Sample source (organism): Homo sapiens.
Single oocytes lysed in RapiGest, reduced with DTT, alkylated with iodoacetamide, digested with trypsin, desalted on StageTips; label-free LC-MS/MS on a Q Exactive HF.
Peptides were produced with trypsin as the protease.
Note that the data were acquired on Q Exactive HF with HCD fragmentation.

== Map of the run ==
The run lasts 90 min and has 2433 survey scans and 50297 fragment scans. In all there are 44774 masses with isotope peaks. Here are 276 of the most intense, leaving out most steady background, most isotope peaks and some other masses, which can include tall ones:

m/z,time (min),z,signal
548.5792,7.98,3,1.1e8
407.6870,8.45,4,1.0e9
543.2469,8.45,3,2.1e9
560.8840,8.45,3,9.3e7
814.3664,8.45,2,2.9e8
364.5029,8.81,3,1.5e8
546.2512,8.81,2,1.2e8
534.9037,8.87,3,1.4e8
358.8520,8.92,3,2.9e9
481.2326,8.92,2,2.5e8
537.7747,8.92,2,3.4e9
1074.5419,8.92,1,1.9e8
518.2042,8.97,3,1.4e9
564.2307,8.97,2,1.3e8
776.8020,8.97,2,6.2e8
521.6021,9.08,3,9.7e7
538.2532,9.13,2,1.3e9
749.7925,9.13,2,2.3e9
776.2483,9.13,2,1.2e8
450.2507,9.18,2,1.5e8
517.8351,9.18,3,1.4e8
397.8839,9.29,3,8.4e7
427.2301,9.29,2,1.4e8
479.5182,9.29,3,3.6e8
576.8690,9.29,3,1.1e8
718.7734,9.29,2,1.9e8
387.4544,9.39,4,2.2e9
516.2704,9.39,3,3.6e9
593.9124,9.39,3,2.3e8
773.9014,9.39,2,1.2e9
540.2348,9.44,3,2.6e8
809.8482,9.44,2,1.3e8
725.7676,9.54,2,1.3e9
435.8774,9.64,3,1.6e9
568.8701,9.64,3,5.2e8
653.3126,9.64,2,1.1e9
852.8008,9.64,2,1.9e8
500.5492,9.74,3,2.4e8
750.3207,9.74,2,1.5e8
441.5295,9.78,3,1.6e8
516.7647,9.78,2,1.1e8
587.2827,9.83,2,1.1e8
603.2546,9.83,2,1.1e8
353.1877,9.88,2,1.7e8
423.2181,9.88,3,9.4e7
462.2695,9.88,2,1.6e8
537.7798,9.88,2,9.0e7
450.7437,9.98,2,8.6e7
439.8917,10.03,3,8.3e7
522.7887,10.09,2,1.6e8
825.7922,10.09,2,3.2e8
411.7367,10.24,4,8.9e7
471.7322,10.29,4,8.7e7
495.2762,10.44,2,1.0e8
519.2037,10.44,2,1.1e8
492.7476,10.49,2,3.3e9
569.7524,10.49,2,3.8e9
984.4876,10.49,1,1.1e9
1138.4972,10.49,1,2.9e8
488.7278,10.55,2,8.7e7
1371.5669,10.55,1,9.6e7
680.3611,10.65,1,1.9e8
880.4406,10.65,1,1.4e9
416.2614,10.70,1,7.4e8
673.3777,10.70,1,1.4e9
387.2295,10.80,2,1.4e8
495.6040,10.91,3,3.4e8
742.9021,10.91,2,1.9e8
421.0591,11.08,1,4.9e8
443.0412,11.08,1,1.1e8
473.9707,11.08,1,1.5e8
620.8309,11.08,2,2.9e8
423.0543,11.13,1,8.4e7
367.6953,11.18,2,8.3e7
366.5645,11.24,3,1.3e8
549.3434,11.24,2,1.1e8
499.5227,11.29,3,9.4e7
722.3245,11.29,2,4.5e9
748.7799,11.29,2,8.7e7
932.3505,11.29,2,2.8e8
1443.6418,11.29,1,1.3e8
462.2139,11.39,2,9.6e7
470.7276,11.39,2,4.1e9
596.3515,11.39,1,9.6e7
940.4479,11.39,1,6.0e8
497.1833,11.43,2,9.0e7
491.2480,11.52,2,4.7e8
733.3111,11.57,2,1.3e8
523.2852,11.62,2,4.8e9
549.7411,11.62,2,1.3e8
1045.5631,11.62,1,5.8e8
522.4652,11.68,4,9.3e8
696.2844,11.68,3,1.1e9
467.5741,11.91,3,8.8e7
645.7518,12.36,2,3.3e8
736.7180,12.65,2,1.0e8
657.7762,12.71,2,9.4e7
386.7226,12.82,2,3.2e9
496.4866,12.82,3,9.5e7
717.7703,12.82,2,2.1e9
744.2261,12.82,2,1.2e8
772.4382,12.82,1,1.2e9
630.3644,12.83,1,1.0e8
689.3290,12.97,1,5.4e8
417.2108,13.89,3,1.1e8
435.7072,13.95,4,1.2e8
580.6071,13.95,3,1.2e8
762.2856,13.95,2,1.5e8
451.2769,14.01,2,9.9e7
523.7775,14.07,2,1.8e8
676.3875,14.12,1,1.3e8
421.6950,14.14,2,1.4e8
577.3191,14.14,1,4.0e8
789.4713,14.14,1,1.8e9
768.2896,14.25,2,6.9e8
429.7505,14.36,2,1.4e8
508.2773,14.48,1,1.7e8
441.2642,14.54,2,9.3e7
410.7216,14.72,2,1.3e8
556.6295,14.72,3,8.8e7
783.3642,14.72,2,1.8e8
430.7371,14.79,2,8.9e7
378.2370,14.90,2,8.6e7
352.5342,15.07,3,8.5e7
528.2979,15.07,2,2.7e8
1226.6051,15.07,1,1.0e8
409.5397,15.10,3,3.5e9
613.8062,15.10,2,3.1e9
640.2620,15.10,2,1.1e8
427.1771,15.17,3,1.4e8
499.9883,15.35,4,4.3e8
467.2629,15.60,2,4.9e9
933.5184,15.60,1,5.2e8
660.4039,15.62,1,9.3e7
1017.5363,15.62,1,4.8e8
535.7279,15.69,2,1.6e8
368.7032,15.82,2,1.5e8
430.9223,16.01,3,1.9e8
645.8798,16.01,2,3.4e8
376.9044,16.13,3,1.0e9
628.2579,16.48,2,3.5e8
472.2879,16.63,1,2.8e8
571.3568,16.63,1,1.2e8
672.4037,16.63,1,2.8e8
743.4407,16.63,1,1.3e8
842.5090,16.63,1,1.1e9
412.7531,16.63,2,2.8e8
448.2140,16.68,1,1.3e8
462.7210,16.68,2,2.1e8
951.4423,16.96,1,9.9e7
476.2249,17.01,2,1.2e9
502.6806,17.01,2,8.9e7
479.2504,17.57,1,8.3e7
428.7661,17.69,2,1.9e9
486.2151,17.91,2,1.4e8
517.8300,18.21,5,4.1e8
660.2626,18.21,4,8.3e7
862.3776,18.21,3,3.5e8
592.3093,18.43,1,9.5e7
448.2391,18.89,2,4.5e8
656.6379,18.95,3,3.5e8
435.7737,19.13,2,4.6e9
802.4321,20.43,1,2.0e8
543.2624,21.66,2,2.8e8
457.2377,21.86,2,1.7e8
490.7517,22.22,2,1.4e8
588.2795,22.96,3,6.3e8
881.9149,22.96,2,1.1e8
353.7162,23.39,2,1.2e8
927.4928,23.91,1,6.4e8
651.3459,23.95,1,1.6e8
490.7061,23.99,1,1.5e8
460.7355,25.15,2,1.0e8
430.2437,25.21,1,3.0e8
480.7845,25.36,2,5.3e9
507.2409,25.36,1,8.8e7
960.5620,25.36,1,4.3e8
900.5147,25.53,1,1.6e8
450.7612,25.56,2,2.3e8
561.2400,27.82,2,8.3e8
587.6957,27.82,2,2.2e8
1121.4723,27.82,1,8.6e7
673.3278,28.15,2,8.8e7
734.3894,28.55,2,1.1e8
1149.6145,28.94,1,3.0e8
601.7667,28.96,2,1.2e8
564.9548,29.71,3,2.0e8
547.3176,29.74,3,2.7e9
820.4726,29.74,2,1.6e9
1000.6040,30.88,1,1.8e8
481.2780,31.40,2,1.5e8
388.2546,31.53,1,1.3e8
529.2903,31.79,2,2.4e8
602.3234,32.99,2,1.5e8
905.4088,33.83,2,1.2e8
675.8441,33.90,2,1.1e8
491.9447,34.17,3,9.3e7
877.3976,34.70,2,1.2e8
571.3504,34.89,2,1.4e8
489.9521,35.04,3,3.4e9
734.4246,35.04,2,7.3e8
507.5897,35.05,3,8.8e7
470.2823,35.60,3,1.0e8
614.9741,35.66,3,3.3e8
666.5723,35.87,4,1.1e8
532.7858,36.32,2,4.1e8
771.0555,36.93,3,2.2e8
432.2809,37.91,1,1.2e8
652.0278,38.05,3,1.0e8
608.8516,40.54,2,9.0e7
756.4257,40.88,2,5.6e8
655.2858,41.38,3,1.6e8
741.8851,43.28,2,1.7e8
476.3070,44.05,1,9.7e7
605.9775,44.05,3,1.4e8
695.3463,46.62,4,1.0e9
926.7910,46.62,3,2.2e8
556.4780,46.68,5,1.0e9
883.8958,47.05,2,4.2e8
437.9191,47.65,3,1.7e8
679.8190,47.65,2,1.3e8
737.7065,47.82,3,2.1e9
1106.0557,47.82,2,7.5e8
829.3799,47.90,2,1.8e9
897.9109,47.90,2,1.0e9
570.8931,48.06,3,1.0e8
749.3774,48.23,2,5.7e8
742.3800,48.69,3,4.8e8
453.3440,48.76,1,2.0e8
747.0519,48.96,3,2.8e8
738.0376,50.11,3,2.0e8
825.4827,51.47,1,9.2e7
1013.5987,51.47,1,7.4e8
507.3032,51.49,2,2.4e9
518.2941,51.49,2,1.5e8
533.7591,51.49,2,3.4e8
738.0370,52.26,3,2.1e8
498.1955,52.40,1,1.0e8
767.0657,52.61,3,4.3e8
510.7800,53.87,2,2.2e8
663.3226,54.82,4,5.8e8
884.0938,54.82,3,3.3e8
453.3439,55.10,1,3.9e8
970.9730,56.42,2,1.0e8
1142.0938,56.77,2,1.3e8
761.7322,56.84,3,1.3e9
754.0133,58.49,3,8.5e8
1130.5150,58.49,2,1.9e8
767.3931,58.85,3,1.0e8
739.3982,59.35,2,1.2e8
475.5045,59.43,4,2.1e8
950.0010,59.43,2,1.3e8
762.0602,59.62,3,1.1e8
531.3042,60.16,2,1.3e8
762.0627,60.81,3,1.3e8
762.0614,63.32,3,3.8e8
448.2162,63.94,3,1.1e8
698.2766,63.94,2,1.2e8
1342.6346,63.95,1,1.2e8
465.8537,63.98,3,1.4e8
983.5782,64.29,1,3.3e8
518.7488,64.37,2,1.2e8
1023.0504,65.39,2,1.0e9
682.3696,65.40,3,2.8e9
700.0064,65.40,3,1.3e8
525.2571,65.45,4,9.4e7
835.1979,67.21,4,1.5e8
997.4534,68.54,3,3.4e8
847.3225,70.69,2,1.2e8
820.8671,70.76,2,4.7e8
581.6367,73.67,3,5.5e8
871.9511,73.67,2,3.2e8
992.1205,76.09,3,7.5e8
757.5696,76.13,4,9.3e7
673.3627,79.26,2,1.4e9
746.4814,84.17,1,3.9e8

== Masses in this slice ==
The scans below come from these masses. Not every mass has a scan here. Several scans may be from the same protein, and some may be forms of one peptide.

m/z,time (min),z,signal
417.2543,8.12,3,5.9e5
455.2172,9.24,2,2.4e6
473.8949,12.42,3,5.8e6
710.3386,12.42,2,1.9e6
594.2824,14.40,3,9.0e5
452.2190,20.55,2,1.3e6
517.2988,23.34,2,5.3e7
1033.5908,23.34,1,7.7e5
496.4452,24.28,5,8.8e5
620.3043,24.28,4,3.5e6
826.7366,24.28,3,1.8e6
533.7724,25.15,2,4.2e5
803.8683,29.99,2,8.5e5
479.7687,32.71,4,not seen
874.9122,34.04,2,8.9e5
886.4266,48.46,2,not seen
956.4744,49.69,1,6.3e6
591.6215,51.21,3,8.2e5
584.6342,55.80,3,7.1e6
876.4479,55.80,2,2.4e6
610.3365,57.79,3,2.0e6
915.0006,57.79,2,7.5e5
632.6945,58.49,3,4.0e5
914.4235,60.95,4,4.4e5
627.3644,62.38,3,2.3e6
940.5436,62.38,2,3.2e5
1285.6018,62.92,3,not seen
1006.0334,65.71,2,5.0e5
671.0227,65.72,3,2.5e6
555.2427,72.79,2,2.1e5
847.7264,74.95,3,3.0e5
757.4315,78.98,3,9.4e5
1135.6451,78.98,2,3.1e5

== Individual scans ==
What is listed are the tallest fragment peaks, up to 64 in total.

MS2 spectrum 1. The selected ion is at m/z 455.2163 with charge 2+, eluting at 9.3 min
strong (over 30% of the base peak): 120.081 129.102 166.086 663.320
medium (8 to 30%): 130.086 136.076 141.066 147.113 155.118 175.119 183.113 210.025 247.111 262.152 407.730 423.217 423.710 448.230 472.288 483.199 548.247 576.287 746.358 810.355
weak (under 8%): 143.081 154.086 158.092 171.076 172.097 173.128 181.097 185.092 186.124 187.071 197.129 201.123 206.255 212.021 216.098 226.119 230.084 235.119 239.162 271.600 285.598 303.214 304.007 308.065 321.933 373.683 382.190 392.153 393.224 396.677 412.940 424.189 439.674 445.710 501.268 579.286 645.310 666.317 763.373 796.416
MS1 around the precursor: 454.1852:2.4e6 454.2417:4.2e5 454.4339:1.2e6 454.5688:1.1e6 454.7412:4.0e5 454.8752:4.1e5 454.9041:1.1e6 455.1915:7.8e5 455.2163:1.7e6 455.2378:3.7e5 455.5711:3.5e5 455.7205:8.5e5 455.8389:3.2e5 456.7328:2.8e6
Peak assignments: y_1 175.119, y_2 262.152, y_3 448.230, y_4 576.287, y_5 663.320, y_6 810.355, b_2 247.111, y_1-NH3 158.092, y_5-H2O 645.310, y_6-CH4SO 746.358, y_6-H2O++ 396.677, b_2-CH4SO 183.113, p-CH4SO++ 423.217
Top hit: VM(ox)SQWSR (99%)
From: Zona pellucida sperm-binding protein 3 (ZP3, P21754)

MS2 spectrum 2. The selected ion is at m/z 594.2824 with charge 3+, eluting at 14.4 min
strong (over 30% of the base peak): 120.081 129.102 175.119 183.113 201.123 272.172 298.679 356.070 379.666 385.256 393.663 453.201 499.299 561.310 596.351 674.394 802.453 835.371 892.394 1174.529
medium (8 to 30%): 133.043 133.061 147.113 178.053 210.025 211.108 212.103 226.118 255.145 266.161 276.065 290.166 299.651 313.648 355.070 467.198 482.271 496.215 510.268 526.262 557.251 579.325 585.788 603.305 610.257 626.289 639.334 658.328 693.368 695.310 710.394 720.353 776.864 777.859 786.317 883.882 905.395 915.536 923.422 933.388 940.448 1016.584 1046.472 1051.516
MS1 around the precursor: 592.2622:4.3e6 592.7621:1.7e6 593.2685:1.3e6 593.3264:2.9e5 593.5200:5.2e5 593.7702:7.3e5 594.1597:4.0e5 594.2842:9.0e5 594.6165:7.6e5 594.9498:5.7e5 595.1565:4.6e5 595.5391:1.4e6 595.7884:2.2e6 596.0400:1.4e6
Peak assignments: y_1 175.119, y_5 561.310, y_6 674.394, y_7 802.453, y_8 915.536, y_9 1016.584, y_11++ 639.334, y_13++ 776.864, b_2-H2O 211.108, a_2 201.123, imm(C(cam)) 133.043
Top hit: EVDC(cam)C(cam)TTLQLSNGKR (99%)
From: NACHT, LRR and PYD domains-containing protein 11 (NLRP11, P59045)

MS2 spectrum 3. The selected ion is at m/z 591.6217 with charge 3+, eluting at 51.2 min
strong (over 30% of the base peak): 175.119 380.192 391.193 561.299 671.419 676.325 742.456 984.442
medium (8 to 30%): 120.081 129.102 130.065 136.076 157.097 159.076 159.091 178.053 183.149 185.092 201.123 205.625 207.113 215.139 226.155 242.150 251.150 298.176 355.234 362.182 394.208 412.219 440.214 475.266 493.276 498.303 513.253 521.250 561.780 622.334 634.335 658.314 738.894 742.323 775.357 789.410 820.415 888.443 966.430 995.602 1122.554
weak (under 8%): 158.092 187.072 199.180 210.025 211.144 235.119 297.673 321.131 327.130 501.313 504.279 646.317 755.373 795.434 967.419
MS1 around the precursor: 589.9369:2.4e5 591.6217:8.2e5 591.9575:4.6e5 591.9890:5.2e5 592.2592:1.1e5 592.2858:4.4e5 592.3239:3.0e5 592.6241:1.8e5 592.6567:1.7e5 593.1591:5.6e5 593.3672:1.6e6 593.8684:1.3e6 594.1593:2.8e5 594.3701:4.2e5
Peak assignments: y_1 175.119, y_3 391.193, y_4 504.279, y_5 561.299, y_6 676.325, y_7 789.410, b_3 380.192, b_4 493.276, b_6 755.373, b_8 984.442, y_1-NH3 158.092, y_6-H2O 658.314, b_3-H2O 362.182, b_4-H2O 475.266, b_5-H2O 622.334, b_8-H2O 966.430, b_8-NH3 967.419, a_2 215.139, int(IS) 201.123, int(LH) 251.150, imm(F) 120.081
Top hit: ELHIFDNDLN(deam)GISER (99%)
From: NACHT, LRR and PYD domains-containing protein 11 (NLRP11, P59045)

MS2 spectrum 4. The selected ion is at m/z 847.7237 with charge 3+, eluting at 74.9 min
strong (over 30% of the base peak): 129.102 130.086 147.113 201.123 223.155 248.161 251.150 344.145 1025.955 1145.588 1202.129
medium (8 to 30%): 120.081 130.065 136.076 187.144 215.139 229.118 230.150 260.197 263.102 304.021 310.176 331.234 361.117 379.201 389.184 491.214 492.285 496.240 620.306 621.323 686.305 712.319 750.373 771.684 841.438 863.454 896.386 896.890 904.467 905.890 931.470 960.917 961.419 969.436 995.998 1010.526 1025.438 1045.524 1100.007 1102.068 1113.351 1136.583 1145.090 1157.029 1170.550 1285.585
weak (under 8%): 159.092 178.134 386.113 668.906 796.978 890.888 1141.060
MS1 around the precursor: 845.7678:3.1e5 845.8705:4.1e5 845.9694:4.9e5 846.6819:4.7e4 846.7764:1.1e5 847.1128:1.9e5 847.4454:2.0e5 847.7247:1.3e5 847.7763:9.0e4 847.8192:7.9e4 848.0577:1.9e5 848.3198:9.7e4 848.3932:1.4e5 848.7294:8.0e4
Peak assignments: y_1 147.113, y_2 248.161, y_3 379.201, y_4 492.285, y_5 621.323, y_6 750.373, y_7 863.454, y_8 1010.526, y_9 1170.550, y_10 1285.585, y_15++ 969.436, y_18++ 1157.029, y_18+++ 771.684, b_2 229.118, b_3 344.145, b_4 491.214, b_11++ 686.305, b_14++ 896.386, b_15++ 960.917, b_16++ 1025.438, y_1-H2O 129.102, y_1-NH3 130.086, y_2-H2O 230.150, a_2 201.123, int(DF) 263.102, imm(F) 120.081, b_14++ M+1 896.890, b_15++ M+1 961.419
Top hit: DIDFLKEEEHDC(cam)FLEEIMTK (99%)
From: Inosine-5'-monophosphate dehydrogenase 2 (IMPDH2, P12268)

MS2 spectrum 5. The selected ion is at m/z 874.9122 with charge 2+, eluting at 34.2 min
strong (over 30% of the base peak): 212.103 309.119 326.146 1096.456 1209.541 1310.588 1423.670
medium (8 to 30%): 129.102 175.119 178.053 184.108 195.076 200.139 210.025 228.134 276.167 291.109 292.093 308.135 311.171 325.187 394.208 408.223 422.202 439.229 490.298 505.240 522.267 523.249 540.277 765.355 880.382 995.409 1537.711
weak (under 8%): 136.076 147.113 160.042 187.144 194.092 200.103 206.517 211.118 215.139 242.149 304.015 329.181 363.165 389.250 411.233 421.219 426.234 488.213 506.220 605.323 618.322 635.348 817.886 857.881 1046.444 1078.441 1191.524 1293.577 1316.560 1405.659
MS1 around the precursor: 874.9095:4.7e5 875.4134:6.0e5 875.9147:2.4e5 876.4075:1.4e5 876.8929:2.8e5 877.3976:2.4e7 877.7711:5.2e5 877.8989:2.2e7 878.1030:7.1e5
Peak assignments: y_1 175.119, y_2 276.167, y_3 389.250, y_4 490.298, y_5 605.323, y_6 765.355, y_7 880.382, y_8 995.409, y_9 1096.456, y_10 1209.541, y_11 1310.588, y_12 1423.670, y_13 1537.711, y_14++ 817.886, b_2 212.103, b_3 326.146, b_4 439.229, b_5 540.277, y_9-H2O 1078.441, y_10-H2O 1191.524, y_12-H2O 1405.659, b_2-H2O 194.092, b_2-NH3 195.076, b_3-H2O 308.135, b_3-NH3 309.119, b_4-H2O 421.219, b_4-NH3 422.202, b_5-H2O 522.267, b_5-NH3 523.249, b_6-H2O 635.348, a_2 184.108, a_4 411.233, int(LT-CO) 187.144, int(NL-CO) 200.139, int(LT) 215.139, int(NL) 228.134, int(NLT-H2O) 311.171, int(PNL) 325.187, int(NLT) 329.181, int(PNLT) 426.234
Top hit: NPNLTITDDC(cam)DTITR (99%)
From: NACHT, LRR and PYD domains-containing protein 4 (NLRP4, Q96MN2)

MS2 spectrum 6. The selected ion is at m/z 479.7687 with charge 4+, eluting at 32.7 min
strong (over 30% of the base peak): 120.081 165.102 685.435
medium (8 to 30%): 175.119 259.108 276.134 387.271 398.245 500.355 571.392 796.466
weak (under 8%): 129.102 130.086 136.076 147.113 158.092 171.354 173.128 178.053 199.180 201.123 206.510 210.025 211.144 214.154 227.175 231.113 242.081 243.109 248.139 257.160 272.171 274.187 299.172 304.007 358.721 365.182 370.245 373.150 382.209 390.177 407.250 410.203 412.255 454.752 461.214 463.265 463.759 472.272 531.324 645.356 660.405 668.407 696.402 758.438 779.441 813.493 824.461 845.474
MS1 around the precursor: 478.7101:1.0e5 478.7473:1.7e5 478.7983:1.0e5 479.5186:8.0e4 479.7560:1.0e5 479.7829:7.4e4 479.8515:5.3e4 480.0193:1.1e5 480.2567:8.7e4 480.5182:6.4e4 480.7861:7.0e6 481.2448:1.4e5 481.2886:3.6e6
Peak assignments: y_1 175.119, y_4 531.324, y_5 645.356, y_6 758.438, y_7 845.474, y_1-NH3 158.092, y_4-H2O++ 257.160
Top hit: ATVDLEVWRSLNDKLR via the M+1 peak (70%)
From: Cardiotrophin-like cytokine factor 1 (CLCF1, Q9UBD9), if the peptide is right

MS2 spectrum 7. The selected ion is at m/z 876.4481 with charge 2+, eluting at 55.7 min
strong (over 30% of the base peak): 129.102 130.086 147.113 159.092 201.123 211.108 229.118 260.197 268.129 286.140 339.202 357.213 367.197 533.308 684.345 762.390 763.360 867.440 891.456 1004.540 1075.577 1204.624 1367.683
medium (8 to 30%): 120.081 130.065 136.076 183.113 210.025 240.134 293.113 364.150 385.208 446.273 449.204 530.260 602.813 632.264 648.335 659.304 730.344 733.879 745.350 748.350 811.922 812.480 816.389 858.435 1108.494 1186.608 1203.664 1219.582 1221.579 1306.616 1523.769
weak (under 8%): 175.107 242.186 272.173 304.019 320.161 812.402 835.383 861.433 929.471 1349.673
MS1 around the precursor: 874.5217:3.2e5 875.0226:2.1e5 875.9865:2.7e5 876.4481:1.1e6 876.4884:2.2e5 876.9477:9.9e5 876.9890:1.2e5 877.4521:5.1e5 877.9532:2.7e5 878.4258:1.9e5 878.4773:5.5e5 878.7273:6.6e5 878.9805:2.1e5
Peak assignments: y_1 147.113, y_2 260.197, y_3 446.273, y_4 533.308, y_5 648.335, y_6 763.360, y_7 891.456, y_8 1004.540, y_9 1075.577, y_10 1204.624, y_10++ 602.813, y_11 1367.683, y_11++ 684.345, y_12++ 733.879, y_13 1523.769, y_13++ 762.390, y_14++ 811.922, b_2 229.118, b_3 286.140, b_4 385.208, b_7 748.350, b_8 861.433, b_11 1219.582, b_12 1306.616, y_1-H2O 129.102, y_1-NH3 130.086, y_2-H2O 242.186, y_6-H2O 745.350, y_10-H2O 1186.608, y_11-H2O 1349.673, b_2-H2O 211.108, b_3-H2O 268.129, b_4-H2O 367.197, b_5-H2O 530.260, b_6-H2O 659.304, b_7-H2O 730.344, a_2 201.123, a_4 357.213, p-H2O++ 867.440, int(YE) 293.113, int(GVY) 320.161, int(YEA) 364.150, int(GVYE) 449.204, imm(Y) 136.076, imm(W) 159.092
Top hit: EVGVYEALKDDSWLK (99%)
From: Malate dehydrogenase, cytoplasmic (MDH1, P40925)

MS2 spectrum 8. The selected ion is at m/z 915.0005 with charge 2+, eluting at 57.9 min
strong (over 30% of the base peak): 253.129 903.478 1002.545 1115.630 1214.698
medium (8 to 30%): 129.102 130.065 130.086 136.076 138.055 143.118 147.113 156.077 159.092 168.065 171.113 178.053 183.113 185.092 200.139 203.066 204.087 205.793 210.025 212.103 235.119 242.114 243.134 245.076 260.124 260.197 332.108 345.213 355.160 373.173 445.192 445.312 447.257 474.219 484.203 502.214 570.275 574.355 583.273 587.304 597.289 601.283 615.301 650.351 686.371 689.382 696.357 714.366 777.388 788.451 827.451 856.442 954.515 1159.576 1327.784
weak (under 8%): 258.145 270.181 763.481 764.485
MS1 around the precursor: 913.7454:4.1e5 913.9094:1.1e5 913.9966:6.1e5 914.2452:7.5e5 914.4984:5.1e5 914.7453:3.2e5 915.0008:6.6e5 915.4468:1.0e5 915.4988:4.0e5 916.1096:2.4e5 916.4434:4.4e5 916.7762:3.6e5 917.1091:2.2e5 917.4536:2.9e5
Peak assignments: y_1 147.113, y_2 260.197, y_4 445.312, y_5 574.355, y_6 689.382, y_7 788.451, y_8 903.478, y_9 1002.545, y_10 1115.630, y_11 1214.698, y_12 1327.784, b_2 171.113, b_3 258.145, b_4 373.173, b_5 502.214, b_6 615.301, b_7 714.366, b_8 827.451, y_1-H2O 129.102, y_1-NH3 130.086, b_4-H2O 355.160, b_5-H2O 484.203, b_6-H2O 597.289, b_7-H2O 696.357, a_2 143.118, a_5 474.219, a_6 587.304, a_7 686.371, int(SD) 203.066, int(EL) 243.134, int(DE) 245.076, int(SDE) 332.108, int(LSDE) 445.192
Top hit: GLSDELVLVDVDEGKLK (99%)
From: L-lactate dehydrogenase A-like 6A (LDHAL6A, Q6ZMR3)

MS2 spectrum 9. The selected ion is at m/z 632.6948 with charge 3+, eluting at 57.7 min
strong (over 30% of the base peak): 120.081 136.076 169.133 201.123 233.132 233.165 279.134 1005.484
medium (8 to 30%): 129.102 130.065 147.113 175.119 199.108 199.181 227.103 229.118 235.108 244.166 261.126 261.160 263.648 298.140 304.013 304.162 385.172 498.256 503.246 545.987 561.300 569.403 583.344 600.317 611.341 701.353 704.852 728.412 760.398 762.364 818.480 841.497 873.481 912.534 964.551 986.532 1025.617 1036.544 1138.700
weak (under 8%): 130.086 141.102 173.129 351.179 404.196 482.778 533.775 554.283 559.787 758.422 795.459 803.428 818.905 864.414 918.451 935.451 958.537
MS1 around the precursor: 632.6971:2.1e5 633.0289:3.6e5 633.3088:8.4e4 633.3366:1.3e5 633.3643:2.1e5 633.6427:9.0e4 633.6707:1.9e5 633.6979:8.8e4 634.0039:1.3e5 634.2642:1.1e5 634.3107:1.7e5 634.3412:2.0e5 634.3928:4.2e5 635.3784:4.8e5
Peak assignments: y_1 147.113, y_2 244.166, y_3 404.196, y_5 600.317, y_6 728.412, y_7 841.497, y_8 912.534, y_9 1025.617, y_10 1138.700, y_15++ 818.480, y_15+++ 545.987, b_2 261.126, y_1-H2O 129.102, y_1-NH3 130.086, a_2 233.132, int(PEA) 298.140, int(PEAS) 385.172, int(PEASL) 498.256, int(PEASLL) 611.341
Top hit: M(ox)LPEASLLIAIKPVC(cam)PK (99%)
From: NACHT, LRR and PYD domains-containing protein 4 (NLRP4, Q96MN2)

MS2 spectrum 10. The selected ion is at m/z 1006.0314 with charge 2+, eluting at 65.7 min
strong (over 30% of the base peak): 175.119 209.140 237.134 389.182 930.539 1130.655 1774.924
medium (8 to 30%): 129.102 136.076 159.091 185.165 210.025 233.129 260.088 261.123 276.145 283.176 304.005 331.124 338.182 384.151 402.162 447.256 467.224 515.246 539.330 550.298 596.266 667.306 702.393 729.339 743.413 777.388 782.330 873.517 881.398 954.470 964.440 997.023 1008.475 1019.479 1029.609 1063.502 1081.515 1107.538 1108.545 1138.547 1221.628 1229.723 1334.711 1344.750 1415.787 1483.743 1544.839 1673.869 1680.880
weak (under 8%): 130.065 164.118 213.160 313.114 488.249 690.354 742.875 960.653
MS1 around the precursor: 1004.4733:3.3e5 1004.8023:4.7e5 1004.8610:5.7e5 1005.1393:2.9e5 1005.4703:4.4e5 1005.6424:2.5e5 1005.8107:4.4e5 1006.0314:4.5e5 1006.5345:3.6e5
Peak assignments: y_1 175.119, y_4 550.298, y_7 873.517, y_8 930.539, y_9 1029.609, y_10 1130.655, y_11 1229.723, y_12 1344.750, y_13 1415.787, y_14 1544.839, y_15 1673.869, y_16 1774.924, b_2 237.134, b_3 338.182, b_4 467.224, b_5 596.266, b_6 667.306, b_7 782.330, b_8 881.398, b_10 1081.515, b_9-H2O 964.440, b_10-H2O 1063.502, a_2 209.140, p-H2O++ 997.023
Top hit: HVTEEADVTVGPLIFLDR (99%)
From: Zona pellucida sperm-binding protein 3 (ZP3, P21754)

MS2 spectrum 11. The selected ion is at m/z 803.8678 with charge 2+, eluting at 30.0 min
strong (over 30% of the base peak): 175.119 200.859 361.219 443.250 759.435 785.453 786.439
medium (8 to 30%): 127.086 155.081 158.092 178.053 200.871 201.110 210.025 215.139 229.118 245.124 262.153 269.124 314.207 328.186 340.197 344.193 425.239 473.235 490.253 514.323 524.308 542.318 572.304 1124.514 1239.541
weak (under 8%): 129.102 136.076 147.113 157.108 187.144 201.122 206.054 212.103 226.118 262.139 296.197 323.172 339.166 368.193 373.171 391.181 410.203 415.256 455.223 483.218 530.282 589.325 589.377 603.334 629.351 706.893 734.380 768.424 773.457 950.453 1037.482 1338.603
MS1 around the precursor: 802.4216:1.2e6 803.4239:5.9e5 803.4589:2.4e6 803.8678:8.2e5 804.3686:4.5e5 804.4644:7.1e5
Peak assignments: y_1 147.113, y_2 262.139, y_3 391.181, y_4 490.253, y_5 603.334, y_6 734.380, y_8 950.453, y_9 1037.482, y_10 1124.514, y_11 1239.541, y_12 1338.603, b_2 155.081, b_3 269.124, b_4 368.193, b_5 483.218, y_1-H2O 129.102, y_3-H2O 373.171, a_2 127.086, a_4 340.197, a_5 455.223
Top hit: GPNVDSSTDMLVEDK (90%)
From: Phosphatidylinositol-3,5-bisphosphate 3-phosphatase MTMR3 (MTMR3, Q13615)

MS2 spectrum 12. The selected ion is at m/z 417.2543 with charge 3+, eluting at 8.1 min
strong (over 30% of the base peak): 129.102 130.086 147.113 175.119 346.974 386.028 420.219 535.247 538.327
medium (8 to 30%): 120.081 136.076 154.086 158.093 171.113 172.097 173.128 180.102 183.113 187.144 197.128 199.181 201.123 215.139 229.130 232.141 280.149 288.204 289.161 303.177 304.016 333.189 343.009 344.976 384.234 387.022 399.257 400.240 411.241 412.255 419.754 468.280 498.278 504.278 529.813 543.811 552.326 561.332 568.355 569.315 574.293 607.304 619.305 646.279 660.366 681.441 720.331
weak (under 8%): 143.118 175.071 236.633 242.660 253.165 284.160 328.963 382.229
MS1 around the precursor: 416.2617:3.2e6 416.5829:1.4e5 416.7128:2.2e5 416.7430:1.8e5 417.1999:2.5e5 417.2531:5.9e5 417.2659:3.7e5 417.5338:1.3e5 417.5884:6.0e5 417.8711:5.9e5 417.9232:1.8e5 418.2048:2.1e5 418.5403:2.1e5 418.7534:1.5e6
Peak assignments: y_1 147.113, y_4 412.255, y_5 568.355, y_6 681.441, b_3 384.234, b_4 498.278, b_5 569.315, b_7++ 419.754, b_8++ 468.280, b_10++ 552.326, y_1-H2O 129.102, y_1-NH3 130.086, y_2-NH3 201.123, b_2-NH3 253.165, b_6-NH3++ 333.189, b_7-NH3++ 411.241, b_10-NH3++ 543.811
Top hit: RLNNAIRPPAK (99%)
From: Phosphatidylinositol-3,5-bisphosphate 3-phosphatase MTMR3 (MTMR3, Q13615)

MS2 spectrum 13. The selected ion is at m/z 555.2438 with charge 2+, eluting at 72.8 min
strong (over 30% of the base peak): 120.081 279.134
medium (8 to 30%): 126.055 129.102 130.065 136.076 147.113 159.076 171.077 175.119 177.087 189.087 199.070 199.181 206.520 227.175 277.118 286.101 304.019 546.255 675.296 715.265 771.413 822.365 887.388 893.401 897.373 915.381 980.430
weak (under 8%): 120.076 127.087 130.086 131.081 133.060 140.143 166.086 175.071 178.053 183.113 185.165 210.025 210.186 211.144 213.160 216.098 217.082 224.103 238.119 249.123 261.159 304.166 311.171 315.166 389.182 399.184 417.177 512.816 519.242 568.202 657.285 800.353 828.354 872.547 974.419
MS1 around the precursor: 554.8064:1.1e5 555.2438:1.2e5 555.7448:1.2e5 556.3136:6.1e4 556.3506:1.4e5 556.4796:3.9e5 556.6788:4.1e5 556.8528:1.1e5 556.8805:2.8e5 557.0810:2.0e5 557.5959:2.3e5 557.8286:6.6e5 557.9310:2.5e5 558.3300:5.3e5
Peak assignments: -
Top hit: unidentified

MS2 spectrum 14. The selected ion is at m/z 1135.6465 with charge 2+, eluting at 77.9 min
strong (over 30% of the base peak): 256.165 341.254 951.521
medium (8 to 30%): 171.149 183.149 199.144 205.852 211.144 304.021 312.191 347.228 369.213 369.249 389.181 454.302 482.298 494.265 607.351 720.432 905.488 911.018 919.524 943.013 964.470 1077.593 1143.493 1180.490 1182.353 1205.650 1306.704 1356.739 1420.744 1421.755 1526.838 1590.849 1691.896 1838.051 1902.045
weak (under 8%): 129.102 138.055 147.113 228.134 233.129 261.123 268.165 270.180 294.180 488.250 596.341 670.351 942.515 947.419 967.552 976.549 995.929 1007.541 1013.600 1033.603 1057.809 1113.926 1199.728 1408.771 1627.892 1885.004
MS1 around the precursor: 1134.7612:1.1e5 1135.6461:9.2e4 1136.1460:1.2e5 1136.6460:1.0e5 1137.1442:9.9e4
Peak assignments: y_1 147.113, y_3 347.228, y_4 494.265, y_5 607.351, y_6 720.432, y_8 976.549, y_9 1077.593, y_10 1205.650, y_11 1306.704, y_12 1420.744, y_14 1590.849, y_15 1691.896, y_17 1902.045, y_17++ 951.521, b_2 199.144, b_3 256.165, b_4 369.249, y_1-H2O 129.102, y_9-CH4SO 1013.600, y_12-CH4SO 1356.739, y_15-CH4SO 1627.892, y_17-NH3 1885.004, y_17-CH4SO++ 919.524, y_17-H2O++ 942.515, y_17-NH3++ 943.013, a_2 171.149, a_4 341.254, int(LP-CO) 183.149, int(LP) 211.144, int(LN) 228.134, int(GLP) 268.165, int(VGL) 270.180, int(PLT-H2O) 294.180, int(PLT) 312.191, int(PLTG) 369.213, int(PLTGL) 482.298, int(PLTGLN) 596.341, y_12 M+1 1421.755
Top hit: VVGLPLTGLNTQTQQLLM(ox)TVK (99%)
From: NACHT, LRR and PYD domains-containing protein 11 (NLRP11, P59045)

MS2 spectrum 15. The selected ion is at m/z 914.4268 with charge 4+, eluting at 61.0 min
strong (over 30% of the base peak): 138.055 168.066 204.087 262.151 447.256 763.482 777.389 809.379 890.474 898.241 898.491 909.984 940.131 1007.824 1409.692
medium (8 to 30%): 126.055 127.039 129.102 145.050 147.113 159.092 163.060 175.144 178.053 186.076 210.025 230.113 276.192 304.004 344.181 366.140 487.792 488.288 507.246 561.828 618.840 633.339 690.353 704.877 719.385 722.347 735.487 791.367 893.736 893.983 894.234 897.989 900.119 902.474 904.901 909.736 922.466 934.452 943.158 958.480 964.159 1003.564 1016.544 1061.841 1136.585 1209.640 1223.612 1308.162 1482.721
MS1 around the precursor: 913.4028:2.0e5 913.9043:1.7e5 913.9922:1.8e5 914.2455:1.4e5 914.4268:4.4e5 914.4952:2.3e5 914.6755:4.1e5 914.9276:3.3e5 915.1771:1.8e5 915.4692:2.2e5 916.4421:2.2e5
Peak assignments: -
Top hit: none found

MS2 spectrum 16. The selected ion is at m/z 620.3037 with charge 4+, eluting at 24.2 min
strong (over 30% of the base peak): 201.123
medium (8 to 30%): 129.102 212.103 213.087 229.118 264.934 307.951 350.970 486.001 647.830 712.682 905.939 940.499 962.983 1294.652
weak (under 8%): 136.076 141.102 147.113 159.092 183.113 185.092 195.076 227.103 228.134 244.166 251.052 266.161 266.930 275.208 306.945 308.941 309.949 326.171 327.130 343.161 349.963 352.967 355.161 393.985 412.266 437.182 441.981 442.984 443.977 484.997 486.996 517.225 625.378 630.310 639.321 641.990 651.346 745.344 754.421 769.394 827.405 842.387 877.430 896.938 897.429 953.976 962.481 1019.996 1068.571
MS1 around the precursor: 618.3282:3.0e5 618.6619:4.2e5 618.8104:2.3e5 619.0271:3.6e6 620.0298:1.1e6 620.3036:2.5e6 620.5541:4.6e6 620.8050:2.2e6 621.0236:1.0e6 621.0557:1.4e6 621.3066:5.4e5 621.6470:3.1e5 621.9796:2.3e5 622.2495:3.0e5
Peak assignments: y_1 147.113, y_2 275.208, y_3 412.266, y_5 625.378, y_6 754.421, y_7 940.499, y_10 1294.652, y_10++ 647.830, y_12++ 769.394, y_14++ 877.430, y_15++ 905.939, y_16++ 962.481, y_16+++ 641.990, y_17++ 1019.996, y_18+++ 712.682, b_2 229.118, b_3 343.161, y_1-H2O 129.102, y_10-NH3++ 639.321, y_15-H2O++ 896.938, y_15-NH3++ 897.429, y_16-NH3++ 953.976, a_2 201.123, int(PD-CO) 185.092, int(NP) 212.103, int(PD) 213.087, int(PE) 227.103, int(LN) 228.134, int(HK) 266.161, int(PDI) 326.171, int(NPD) 327.130, int(PEQ) 355.161, imm(W) 159.092, y_16++ M+1 962.983
Top hit: DLNPDIGTDKDPEQWENVHKK (99%)
From: L-lactate dehydrogenase A-like 6A (LDHAL6A, Q6ZMR3)

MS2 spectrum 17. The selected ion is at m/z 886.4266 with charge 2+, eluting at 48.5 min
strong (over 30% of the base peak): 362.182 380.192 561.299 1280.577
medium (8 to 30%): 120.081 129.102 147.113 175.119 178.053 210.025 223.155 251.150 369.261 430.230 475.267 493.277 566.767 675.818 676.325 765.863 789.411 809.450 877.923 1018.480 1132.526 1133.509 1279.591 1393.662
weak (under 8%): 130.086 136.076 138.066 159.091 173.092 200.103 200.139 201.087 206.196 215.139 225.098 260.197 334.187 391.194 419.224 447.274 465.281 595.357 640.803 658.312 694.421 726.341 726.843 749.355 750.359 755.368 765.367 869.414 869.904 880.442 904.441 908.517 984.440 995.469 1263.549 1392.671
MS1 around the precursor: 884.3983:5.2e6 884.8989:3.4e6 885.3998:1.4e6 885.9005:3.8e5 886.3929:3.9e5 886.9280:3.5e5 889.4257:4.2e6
Against scan 3, this peptide measures about 1.00 Da lighter. The peaks in common include scan 3's b_3, b_4, b_6, b_8, y_1, y_3 and y_5.
Peak assignments: y_1 175.119, y_3 391.194, y_5 561.299, y_10 1132.526, y_10++ 566.767, y_11 1279.591, y_12 1392.671, y_13++ 765.367, b_3 380.192, b_4 493.277, b_6 755.368, b_7 869.414, b_8 984.440, y_6-NH3 658.312, b_3-H2O 362.182, b_4-H2O 475.267, b_13-NH3++ 726.341, a_2 215.139, a_4 465.281, p-NH3++ 877.923, int(LH-CO) 223.155, int(LH) 251.150, imm(F) 120.081, b_13-NH3++ M+1 726.843
Top hit: ELHIFDNDLNGISER (90%)
From: NACHT, LRR and PYD domains-containing protein 11 (NLRP11, P59045)

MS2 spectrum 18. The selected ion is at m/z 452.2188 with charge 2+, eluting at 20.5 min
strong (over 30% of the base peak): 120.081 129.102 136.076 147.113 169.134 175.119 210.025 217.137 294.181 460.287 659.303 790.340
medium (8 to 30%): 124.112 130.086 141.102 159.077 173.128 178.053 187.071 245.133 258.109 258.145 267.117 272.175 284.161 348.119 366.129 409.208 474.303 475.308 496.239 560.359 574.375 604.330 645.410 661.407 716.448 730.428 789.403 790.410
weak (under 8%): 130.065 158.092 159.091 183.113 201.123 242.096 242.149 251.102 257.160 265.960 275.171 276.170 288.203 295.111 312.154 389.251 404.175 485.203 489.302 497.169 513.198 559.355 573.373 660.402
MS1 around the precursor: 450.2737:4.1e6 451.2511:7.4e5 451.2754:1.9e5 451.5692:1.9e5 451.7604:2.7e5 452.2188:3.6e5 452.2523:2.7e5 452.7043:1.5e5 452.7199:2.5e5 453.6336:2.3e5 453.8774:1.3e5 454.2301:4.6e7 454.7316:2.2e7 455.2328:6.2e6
Peak assignments: y_1 147.113, y_2 294.181, y_3 409.208, y_4 496.239, y_5 659.303, y_6 790.340, b_2 245.133, y_1-H2O 129.102, y_1-NH3 130.086, y_2-H2O 276.170, a_2 217.137, int(YSD-H2O) 348.119, int(YSD) 366.129, int(MYSD) 497.169, int(YSDF) 513.198, imm(F) 120.081, imm(Y) 136.076
Top hit: IMYSDFK (99%)
From: GTP-binding protein 10 (GTPBP10, A4D1E9)

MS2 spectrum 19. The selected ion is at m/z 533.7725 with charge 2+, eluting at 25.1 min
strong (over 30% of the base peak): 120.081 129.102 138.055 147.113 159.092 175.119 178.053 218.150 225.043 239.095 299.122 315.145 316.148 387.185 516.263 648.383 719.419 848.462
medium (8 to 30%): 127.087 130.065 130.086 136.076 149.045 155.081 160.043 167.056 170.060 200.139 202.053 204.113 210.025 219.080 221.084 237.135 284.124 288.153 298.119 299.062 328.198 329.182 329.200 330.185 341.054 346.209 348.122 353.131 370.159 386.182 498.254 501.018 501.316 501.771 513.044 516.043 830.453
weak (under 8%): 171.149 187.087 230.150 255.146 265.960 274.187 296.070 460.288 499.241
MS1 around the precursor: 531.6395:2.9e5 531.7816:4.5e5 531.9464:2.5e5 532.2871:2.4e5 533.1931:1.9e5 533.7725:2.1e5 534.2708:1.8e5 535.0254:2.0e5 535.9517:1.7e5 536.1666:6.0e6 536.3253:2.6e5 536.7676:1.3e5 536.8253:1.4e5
Peak assignments: y_1 175.119, y_2 274.187, y_4 501.316, y_5 648.383, y_6 719.419, y_7 848.462, y_8++ 498.254, b_2 219.080, b_3 348.122, y_7-H2O 830.453, b_2-CH4SO 155.081, b_3-CH4SO 284.124, p-CH4SO++ 501.771, imm(F) 120.081
Top hit: AM(ox)EAFNLVR (99%)
From: NACHT, LRR and PYD domains-containing protein 4 (NLRP4, Q96MN2)

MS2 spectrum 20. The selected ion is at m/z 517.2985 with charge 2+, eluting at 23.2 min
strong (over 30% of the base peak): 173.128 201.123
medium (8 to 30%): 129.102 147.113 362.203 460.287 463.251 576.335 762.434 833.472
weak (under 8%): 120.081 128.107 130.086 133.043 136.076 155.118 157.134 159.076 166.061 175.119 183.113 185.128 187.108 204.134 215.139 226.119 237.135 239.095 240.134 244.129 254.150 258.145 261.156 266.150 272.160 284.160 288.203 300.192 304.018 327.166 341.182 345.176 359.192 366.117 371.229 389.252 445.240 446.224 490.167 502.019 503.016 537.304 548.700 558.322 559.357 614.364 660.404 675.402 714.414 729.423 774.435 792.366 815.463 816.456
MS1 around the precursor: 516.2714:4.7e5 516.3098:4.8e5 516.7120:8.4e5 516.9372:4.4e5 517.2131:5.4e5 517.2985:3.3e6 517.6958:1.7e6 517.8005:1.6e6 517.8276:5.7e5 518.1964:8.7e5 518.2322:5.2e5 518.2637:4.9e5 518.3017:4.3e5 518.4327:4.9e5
Peak assignments: y_1 147.113, y_2 261.156, y_3 362.203, y_4 463.251, y_5 576.335, y_6 675.402, y_7 762.434, y_8 833.472, b_2 201.123, b_3 272.160, b_4 359.192, y_1-H2O 129.102, y_1-NH3 130.086, y_2-NH3 244.129, y_3-NH3 345.176, y_4-H2O 445.240, y_4-NH3 446.224, y_5-H2O 558.322, y_8-H2O 815.463, b_2-H2O 183.113, b_3-H2O 254.150, b_4-H2O 341.182, a_2 173.128, int(LA-CO) 157.134, int(AS) 159.076, int(LA) 185.128, int(SV) 187.108, int(LT) 215.139, int(ASV-H2O) 240.134, int(ASV) 258.145, int(SVL) 300.192, int(LASV) 371.229
Top hit: SLASVLTTNK (99%)
From: NACHT, LRR and PYD domains-containing protein 11 (NLRP11, P59045)

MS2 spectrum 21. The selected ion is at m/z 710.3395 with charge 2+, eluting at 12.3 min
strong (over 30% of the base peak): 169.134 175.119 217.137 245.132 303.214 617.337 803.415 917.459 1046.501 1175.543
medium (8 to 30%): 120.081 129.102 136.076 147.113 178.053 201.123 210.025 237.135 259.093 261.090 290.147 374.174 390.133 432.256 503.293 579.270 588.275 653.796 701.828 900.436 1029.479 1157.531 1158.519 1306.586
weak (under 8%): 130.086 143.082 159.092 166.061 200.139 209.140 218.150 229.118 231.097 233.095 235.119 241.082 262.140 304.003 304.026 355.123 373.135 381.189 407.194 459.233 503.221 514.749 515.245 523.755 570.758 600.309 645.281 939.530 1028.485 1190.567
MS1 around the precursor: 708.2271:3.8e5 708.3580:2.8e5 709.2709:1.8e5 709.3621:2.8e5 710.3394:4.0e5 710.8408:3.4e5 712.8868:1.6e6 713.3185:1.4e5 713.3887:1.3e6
Peak assignments: y_1 175.119, y_2 303.214, y_3 432.256, y_4 503.293, y_5 617.337, y_6 803.415, y_7 917.459, y_7++ 459.233, y_8 1046.501, y_8++ 523.755, y_9 1175.543, y_9++ 588.275, y_10 1306.586, y_10++ 653.796, b_2 245.132, b_3 374.174, b_4 503.221, y_5-NH3 600.309, y_7-NH3 900.436, y_8-H2O 1028.485, y_8-NH3 1029.479, y_8-H2O++ 514.749, y_8-NH3++ 515.245, y_9-H2O 1157.531, y_9-NH3 1158.519, y_9-H2O++ 579.270, y_10-NH3++ 645.281, a_2 217.137, p-NH3++ 701.828, int(EE-CO) 231.097, int(ME-CO) 233.095, int(EE-H2O) 241.082, int(EE) 259.093, int(ME) 261.090, int(EEN-H2O) 355.123, int(EEN) 373.135, int(MEE) 390.133, imm(W) 159.092
Top hit: LMEENWNAEKR (99%)
From: Zona pellucida sperm-binding protein 3 (ZP3, P21754)

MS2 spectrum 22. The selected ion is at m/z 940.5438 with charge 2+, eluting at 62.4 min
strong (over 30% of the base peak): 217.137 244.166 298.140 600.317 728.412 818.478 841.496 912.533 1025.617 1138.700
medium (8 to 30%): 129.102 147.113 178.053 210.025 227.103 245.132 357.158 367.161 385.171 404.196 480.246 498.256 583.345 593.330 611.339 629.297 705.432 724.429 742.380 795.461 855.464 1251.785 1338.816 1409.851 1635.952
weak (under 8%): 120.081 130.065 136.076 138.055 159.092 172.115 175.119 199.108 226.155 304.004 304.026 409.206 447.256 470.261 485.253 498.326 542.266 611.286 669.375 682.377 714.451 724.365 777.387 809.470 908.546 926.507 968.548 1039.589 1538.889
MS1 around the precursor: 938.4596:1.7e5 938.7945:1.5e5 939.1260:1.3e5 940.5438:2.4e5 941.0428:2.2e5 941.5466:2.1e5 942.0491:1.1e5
Relative to scan 9, the neutral mass is about 15.99 Da lighter. Shared peaks include scan 9's y_3, y_5, y_6, y_7, y_8, y_9, y_10 and y_15++. Shifted by that mass: that scan's b_2 to 245.132.
Peak assignments: y_1 147.113, y_2 244.166, y_3 404.196, y_5 600.317, y_6 728.412, y_7 841.496, y_8 912.533, y_9 1025.617, y_10 1138.700, y_11 1251.785, y_12 1338.816, y_13 1409.851, y_13++ 705.432, y_14 1538.889, y_15 1635.952, y_15++ 818.478, b_2 245.132, b_5 542.266, b_6 629.297, b_7 742.380, b_8 855.464, b_9 968.548, b_10 1039.589, y_1-H2O 129.102, y_2-H2O 226.155, y_4-H2O 485.253, y_15-H2O++ 809.470, b_6-H2O 611.286, b_7-H2O 724.365, a_2 217.137, int(PE-CO) 199.108, int(PE) 227.103, int(PEA) 298.140, int(PVC(cam)) 357.158, int(PEAS) 385.171, int(PEASL) 498.256, int(PEASLL) 611.339
Top hit: MLPEASLLIAIKPVC(cam)PK (99%)
From: NACHT, LRR and PYD domains-containing protein 4 (NLRP4, Q96MN2)

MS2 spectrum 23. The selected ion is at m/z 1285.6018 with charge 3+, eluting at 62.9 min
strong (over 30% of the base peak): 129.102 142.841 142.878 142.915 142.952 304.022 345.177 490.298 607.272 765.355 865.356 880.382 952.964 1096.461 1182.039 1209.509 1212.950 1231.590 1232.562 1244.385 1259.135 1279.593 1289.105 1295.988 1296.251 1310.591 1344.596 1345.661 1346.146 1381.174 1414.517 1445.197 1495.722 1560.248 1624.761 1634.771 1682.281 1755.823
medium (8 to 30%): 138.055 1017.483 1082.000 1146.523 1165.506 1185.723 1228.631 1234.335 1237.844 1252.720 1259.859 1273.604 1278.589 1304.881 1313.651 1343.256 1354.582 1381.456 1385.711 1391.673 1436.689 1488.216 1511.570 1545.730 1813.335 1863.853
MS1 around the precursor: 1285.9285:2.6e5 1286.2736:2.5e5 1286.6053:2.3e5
Relative to scan 5, this peptide measures about 2105.97 Da heavier. Recurring here: that scan's y_4, y_6, y_7, y_9 and y_11.
Peak assignments: y_4 490.298, y_6 765.355, y_7 880.382, y_9 1096.461, y_11 1310.591, y_14 1634.771, y_16++ 952.964, y_17++ 1017.483, y_18++ 1082.000, y_19++ 1146.523, y_20++ 1182.039, y_21++ 1232.562, y_22++ 1289.105, y_23++ 1345.661, y_24++ 1381.174, y_25++ 1445.197, y_26++ 1495.722, y_27++ 1560.248, y_28++ 1624.761, y_29++ 1682.281, y_30++ 1755.823, y_31++ 1813.335, y_32++ 1863.853, b_3 345.177, b_5 607.272, b_7 865.356, b_10 1165.506, b_11 1278.589, b_12 1391.673, b_26++ 1488.216, b_27++ 1545.730, y_25-NH3++ 1436.689, p-H2O+++ 1279.593
Top hit: KTDFDEETQALLTAEEERNPNLTITDDC(cam)DTITR (99%)
From: NACHT, LRR and PYD domains-containing protein 4 (NLRP4, Q96MN2)

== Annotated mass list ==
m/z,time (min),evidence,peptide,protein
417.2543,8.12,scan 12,RLNNAIRPPAK,MTMR3
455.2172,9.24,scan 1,VM(ox)SQWSR,ZP3
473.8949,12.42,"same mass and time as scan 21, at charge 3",LMEENWNAEKR,ZP3
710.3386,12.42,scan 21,LMEENWNAEKR,ZP3
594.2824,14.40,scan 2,EVDC(cam)C(cam)TTLQLSNGKR,NLRP11
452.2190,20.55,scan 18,IMYSDFK,GTPBP10
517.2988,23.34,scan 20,SLASVLTTNK,NLRP11
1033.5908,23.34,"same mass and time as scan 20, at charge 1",SLASVLTTNK,NLRP11
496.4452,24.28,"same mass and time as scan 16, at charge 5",DLNPDIGTDKDPEQWENVHKK,LDHAL6A
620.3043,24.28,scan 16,DLNPDIGTDKDPEQWENVHKK,LDHAL6A
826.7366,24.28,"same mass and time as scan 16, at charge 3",DLNPDIGTDKDPEQWENVHKK,LDHAL6A
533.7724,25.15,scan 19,AM(ox)EAFNLVR,NLRP4
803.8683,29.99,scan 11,GPNVDSSTDMLVEDK,MTMR3
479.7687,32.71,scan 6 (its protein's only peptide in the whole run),ATVDLEVWRSLNDKLR via the M+1 peak (uncertain),"CLCF1, if the peptide is right (rests on one peptide)"
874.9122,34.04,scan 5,NPNLTITDDC(cam)DTITR,NLRP4
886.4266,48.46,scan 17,ELHIFDNDLNGISER,NLRP11
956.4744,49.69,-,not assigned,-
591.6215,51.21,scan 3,ELHIFDNDLN(deam)GISER,NLRP11
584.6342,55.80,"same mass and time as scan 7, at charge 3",EVGVYEALKDDSWLK,MDH1
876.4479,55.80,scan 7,EVGVYEALKDDSWLK,MDH1
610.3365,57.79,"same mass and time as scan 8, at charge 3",GLSDELVLVDVDEGKLK,LDHAL6A
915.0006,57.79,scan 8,GLSDELVLVDVDEGKLK,LDHAL6A
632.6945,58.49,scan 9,M(ox)LPEASLLIAIKPVC(cam)PK,NLRP4
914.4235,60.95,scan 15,not assigned,-
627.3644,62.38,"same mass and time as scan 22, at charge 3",MLPEASLLIAIKPVC(cam)PK,NLRP4
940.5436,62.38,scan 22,MLPEASLLIAIKPVC(cam)PK,NLRP4
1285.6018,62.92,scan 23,KTDFDEETQALLTAEEERNPNLTITDDC(cam)DTITR,NLRP4
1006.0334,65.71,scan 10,HVTEEADVTVGPLIFLDR,ZP3
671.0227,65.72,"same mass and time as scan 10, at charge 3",HVTEEADVTVGPLIFLDR,ZP3
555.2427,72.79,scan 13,not assigned,-
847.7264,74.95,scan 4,DIDFLKEEEHDC(cam)FLEEIMTK,IMPDH2
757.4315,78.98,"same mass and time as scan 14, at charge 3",VVGLPLTGLNTQTQQLLM(ox)TVK,NLRP11
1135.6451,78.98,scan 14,VVGLPLTGLNTQTQQLLM(ox)TVK,NLRP11

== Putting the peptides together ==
- Scans 1, 10 and 21: 3 peptides of Zona pellucida sperm-binding protein 3 (ZP3, P21754). These scans cover residues 176-186, 339-345 and 353-370 of its 424 residues.
- Scans 2, 3, 14, 17 and 20: 4 peptides of NACHT, LRR and PYD domains-containing protein 11 (NLRP11, P59045). These scans cover residues 291-305, 637-651, 908-917 and 950-970 of its 1033 residues.
- Scans 5, 9, 19, 22 and 23: 4 peptides of NACHT, LRR and PYD domains-containing protein 4 (NLRP4, Q96MN2). These scans cover residues 269-285, 321-329 and 959-991 of its 994 residues.
- Scans 8 and 16: 2 peptides of L-lactate dehydrogenase A-like 6A (LDHAL6A, Q6ZMR3). These scans cover residues 43-59 and 213-233 of its 332 residues.
- Scans 11 and 12: 2 peptides of Phosphatidylinositol-3,5-bisphosphate 3-phosphatase MTMR3 (MTMR3, Q13615). These scans cover residues 113-123 and 839-853 of its 1198 residues.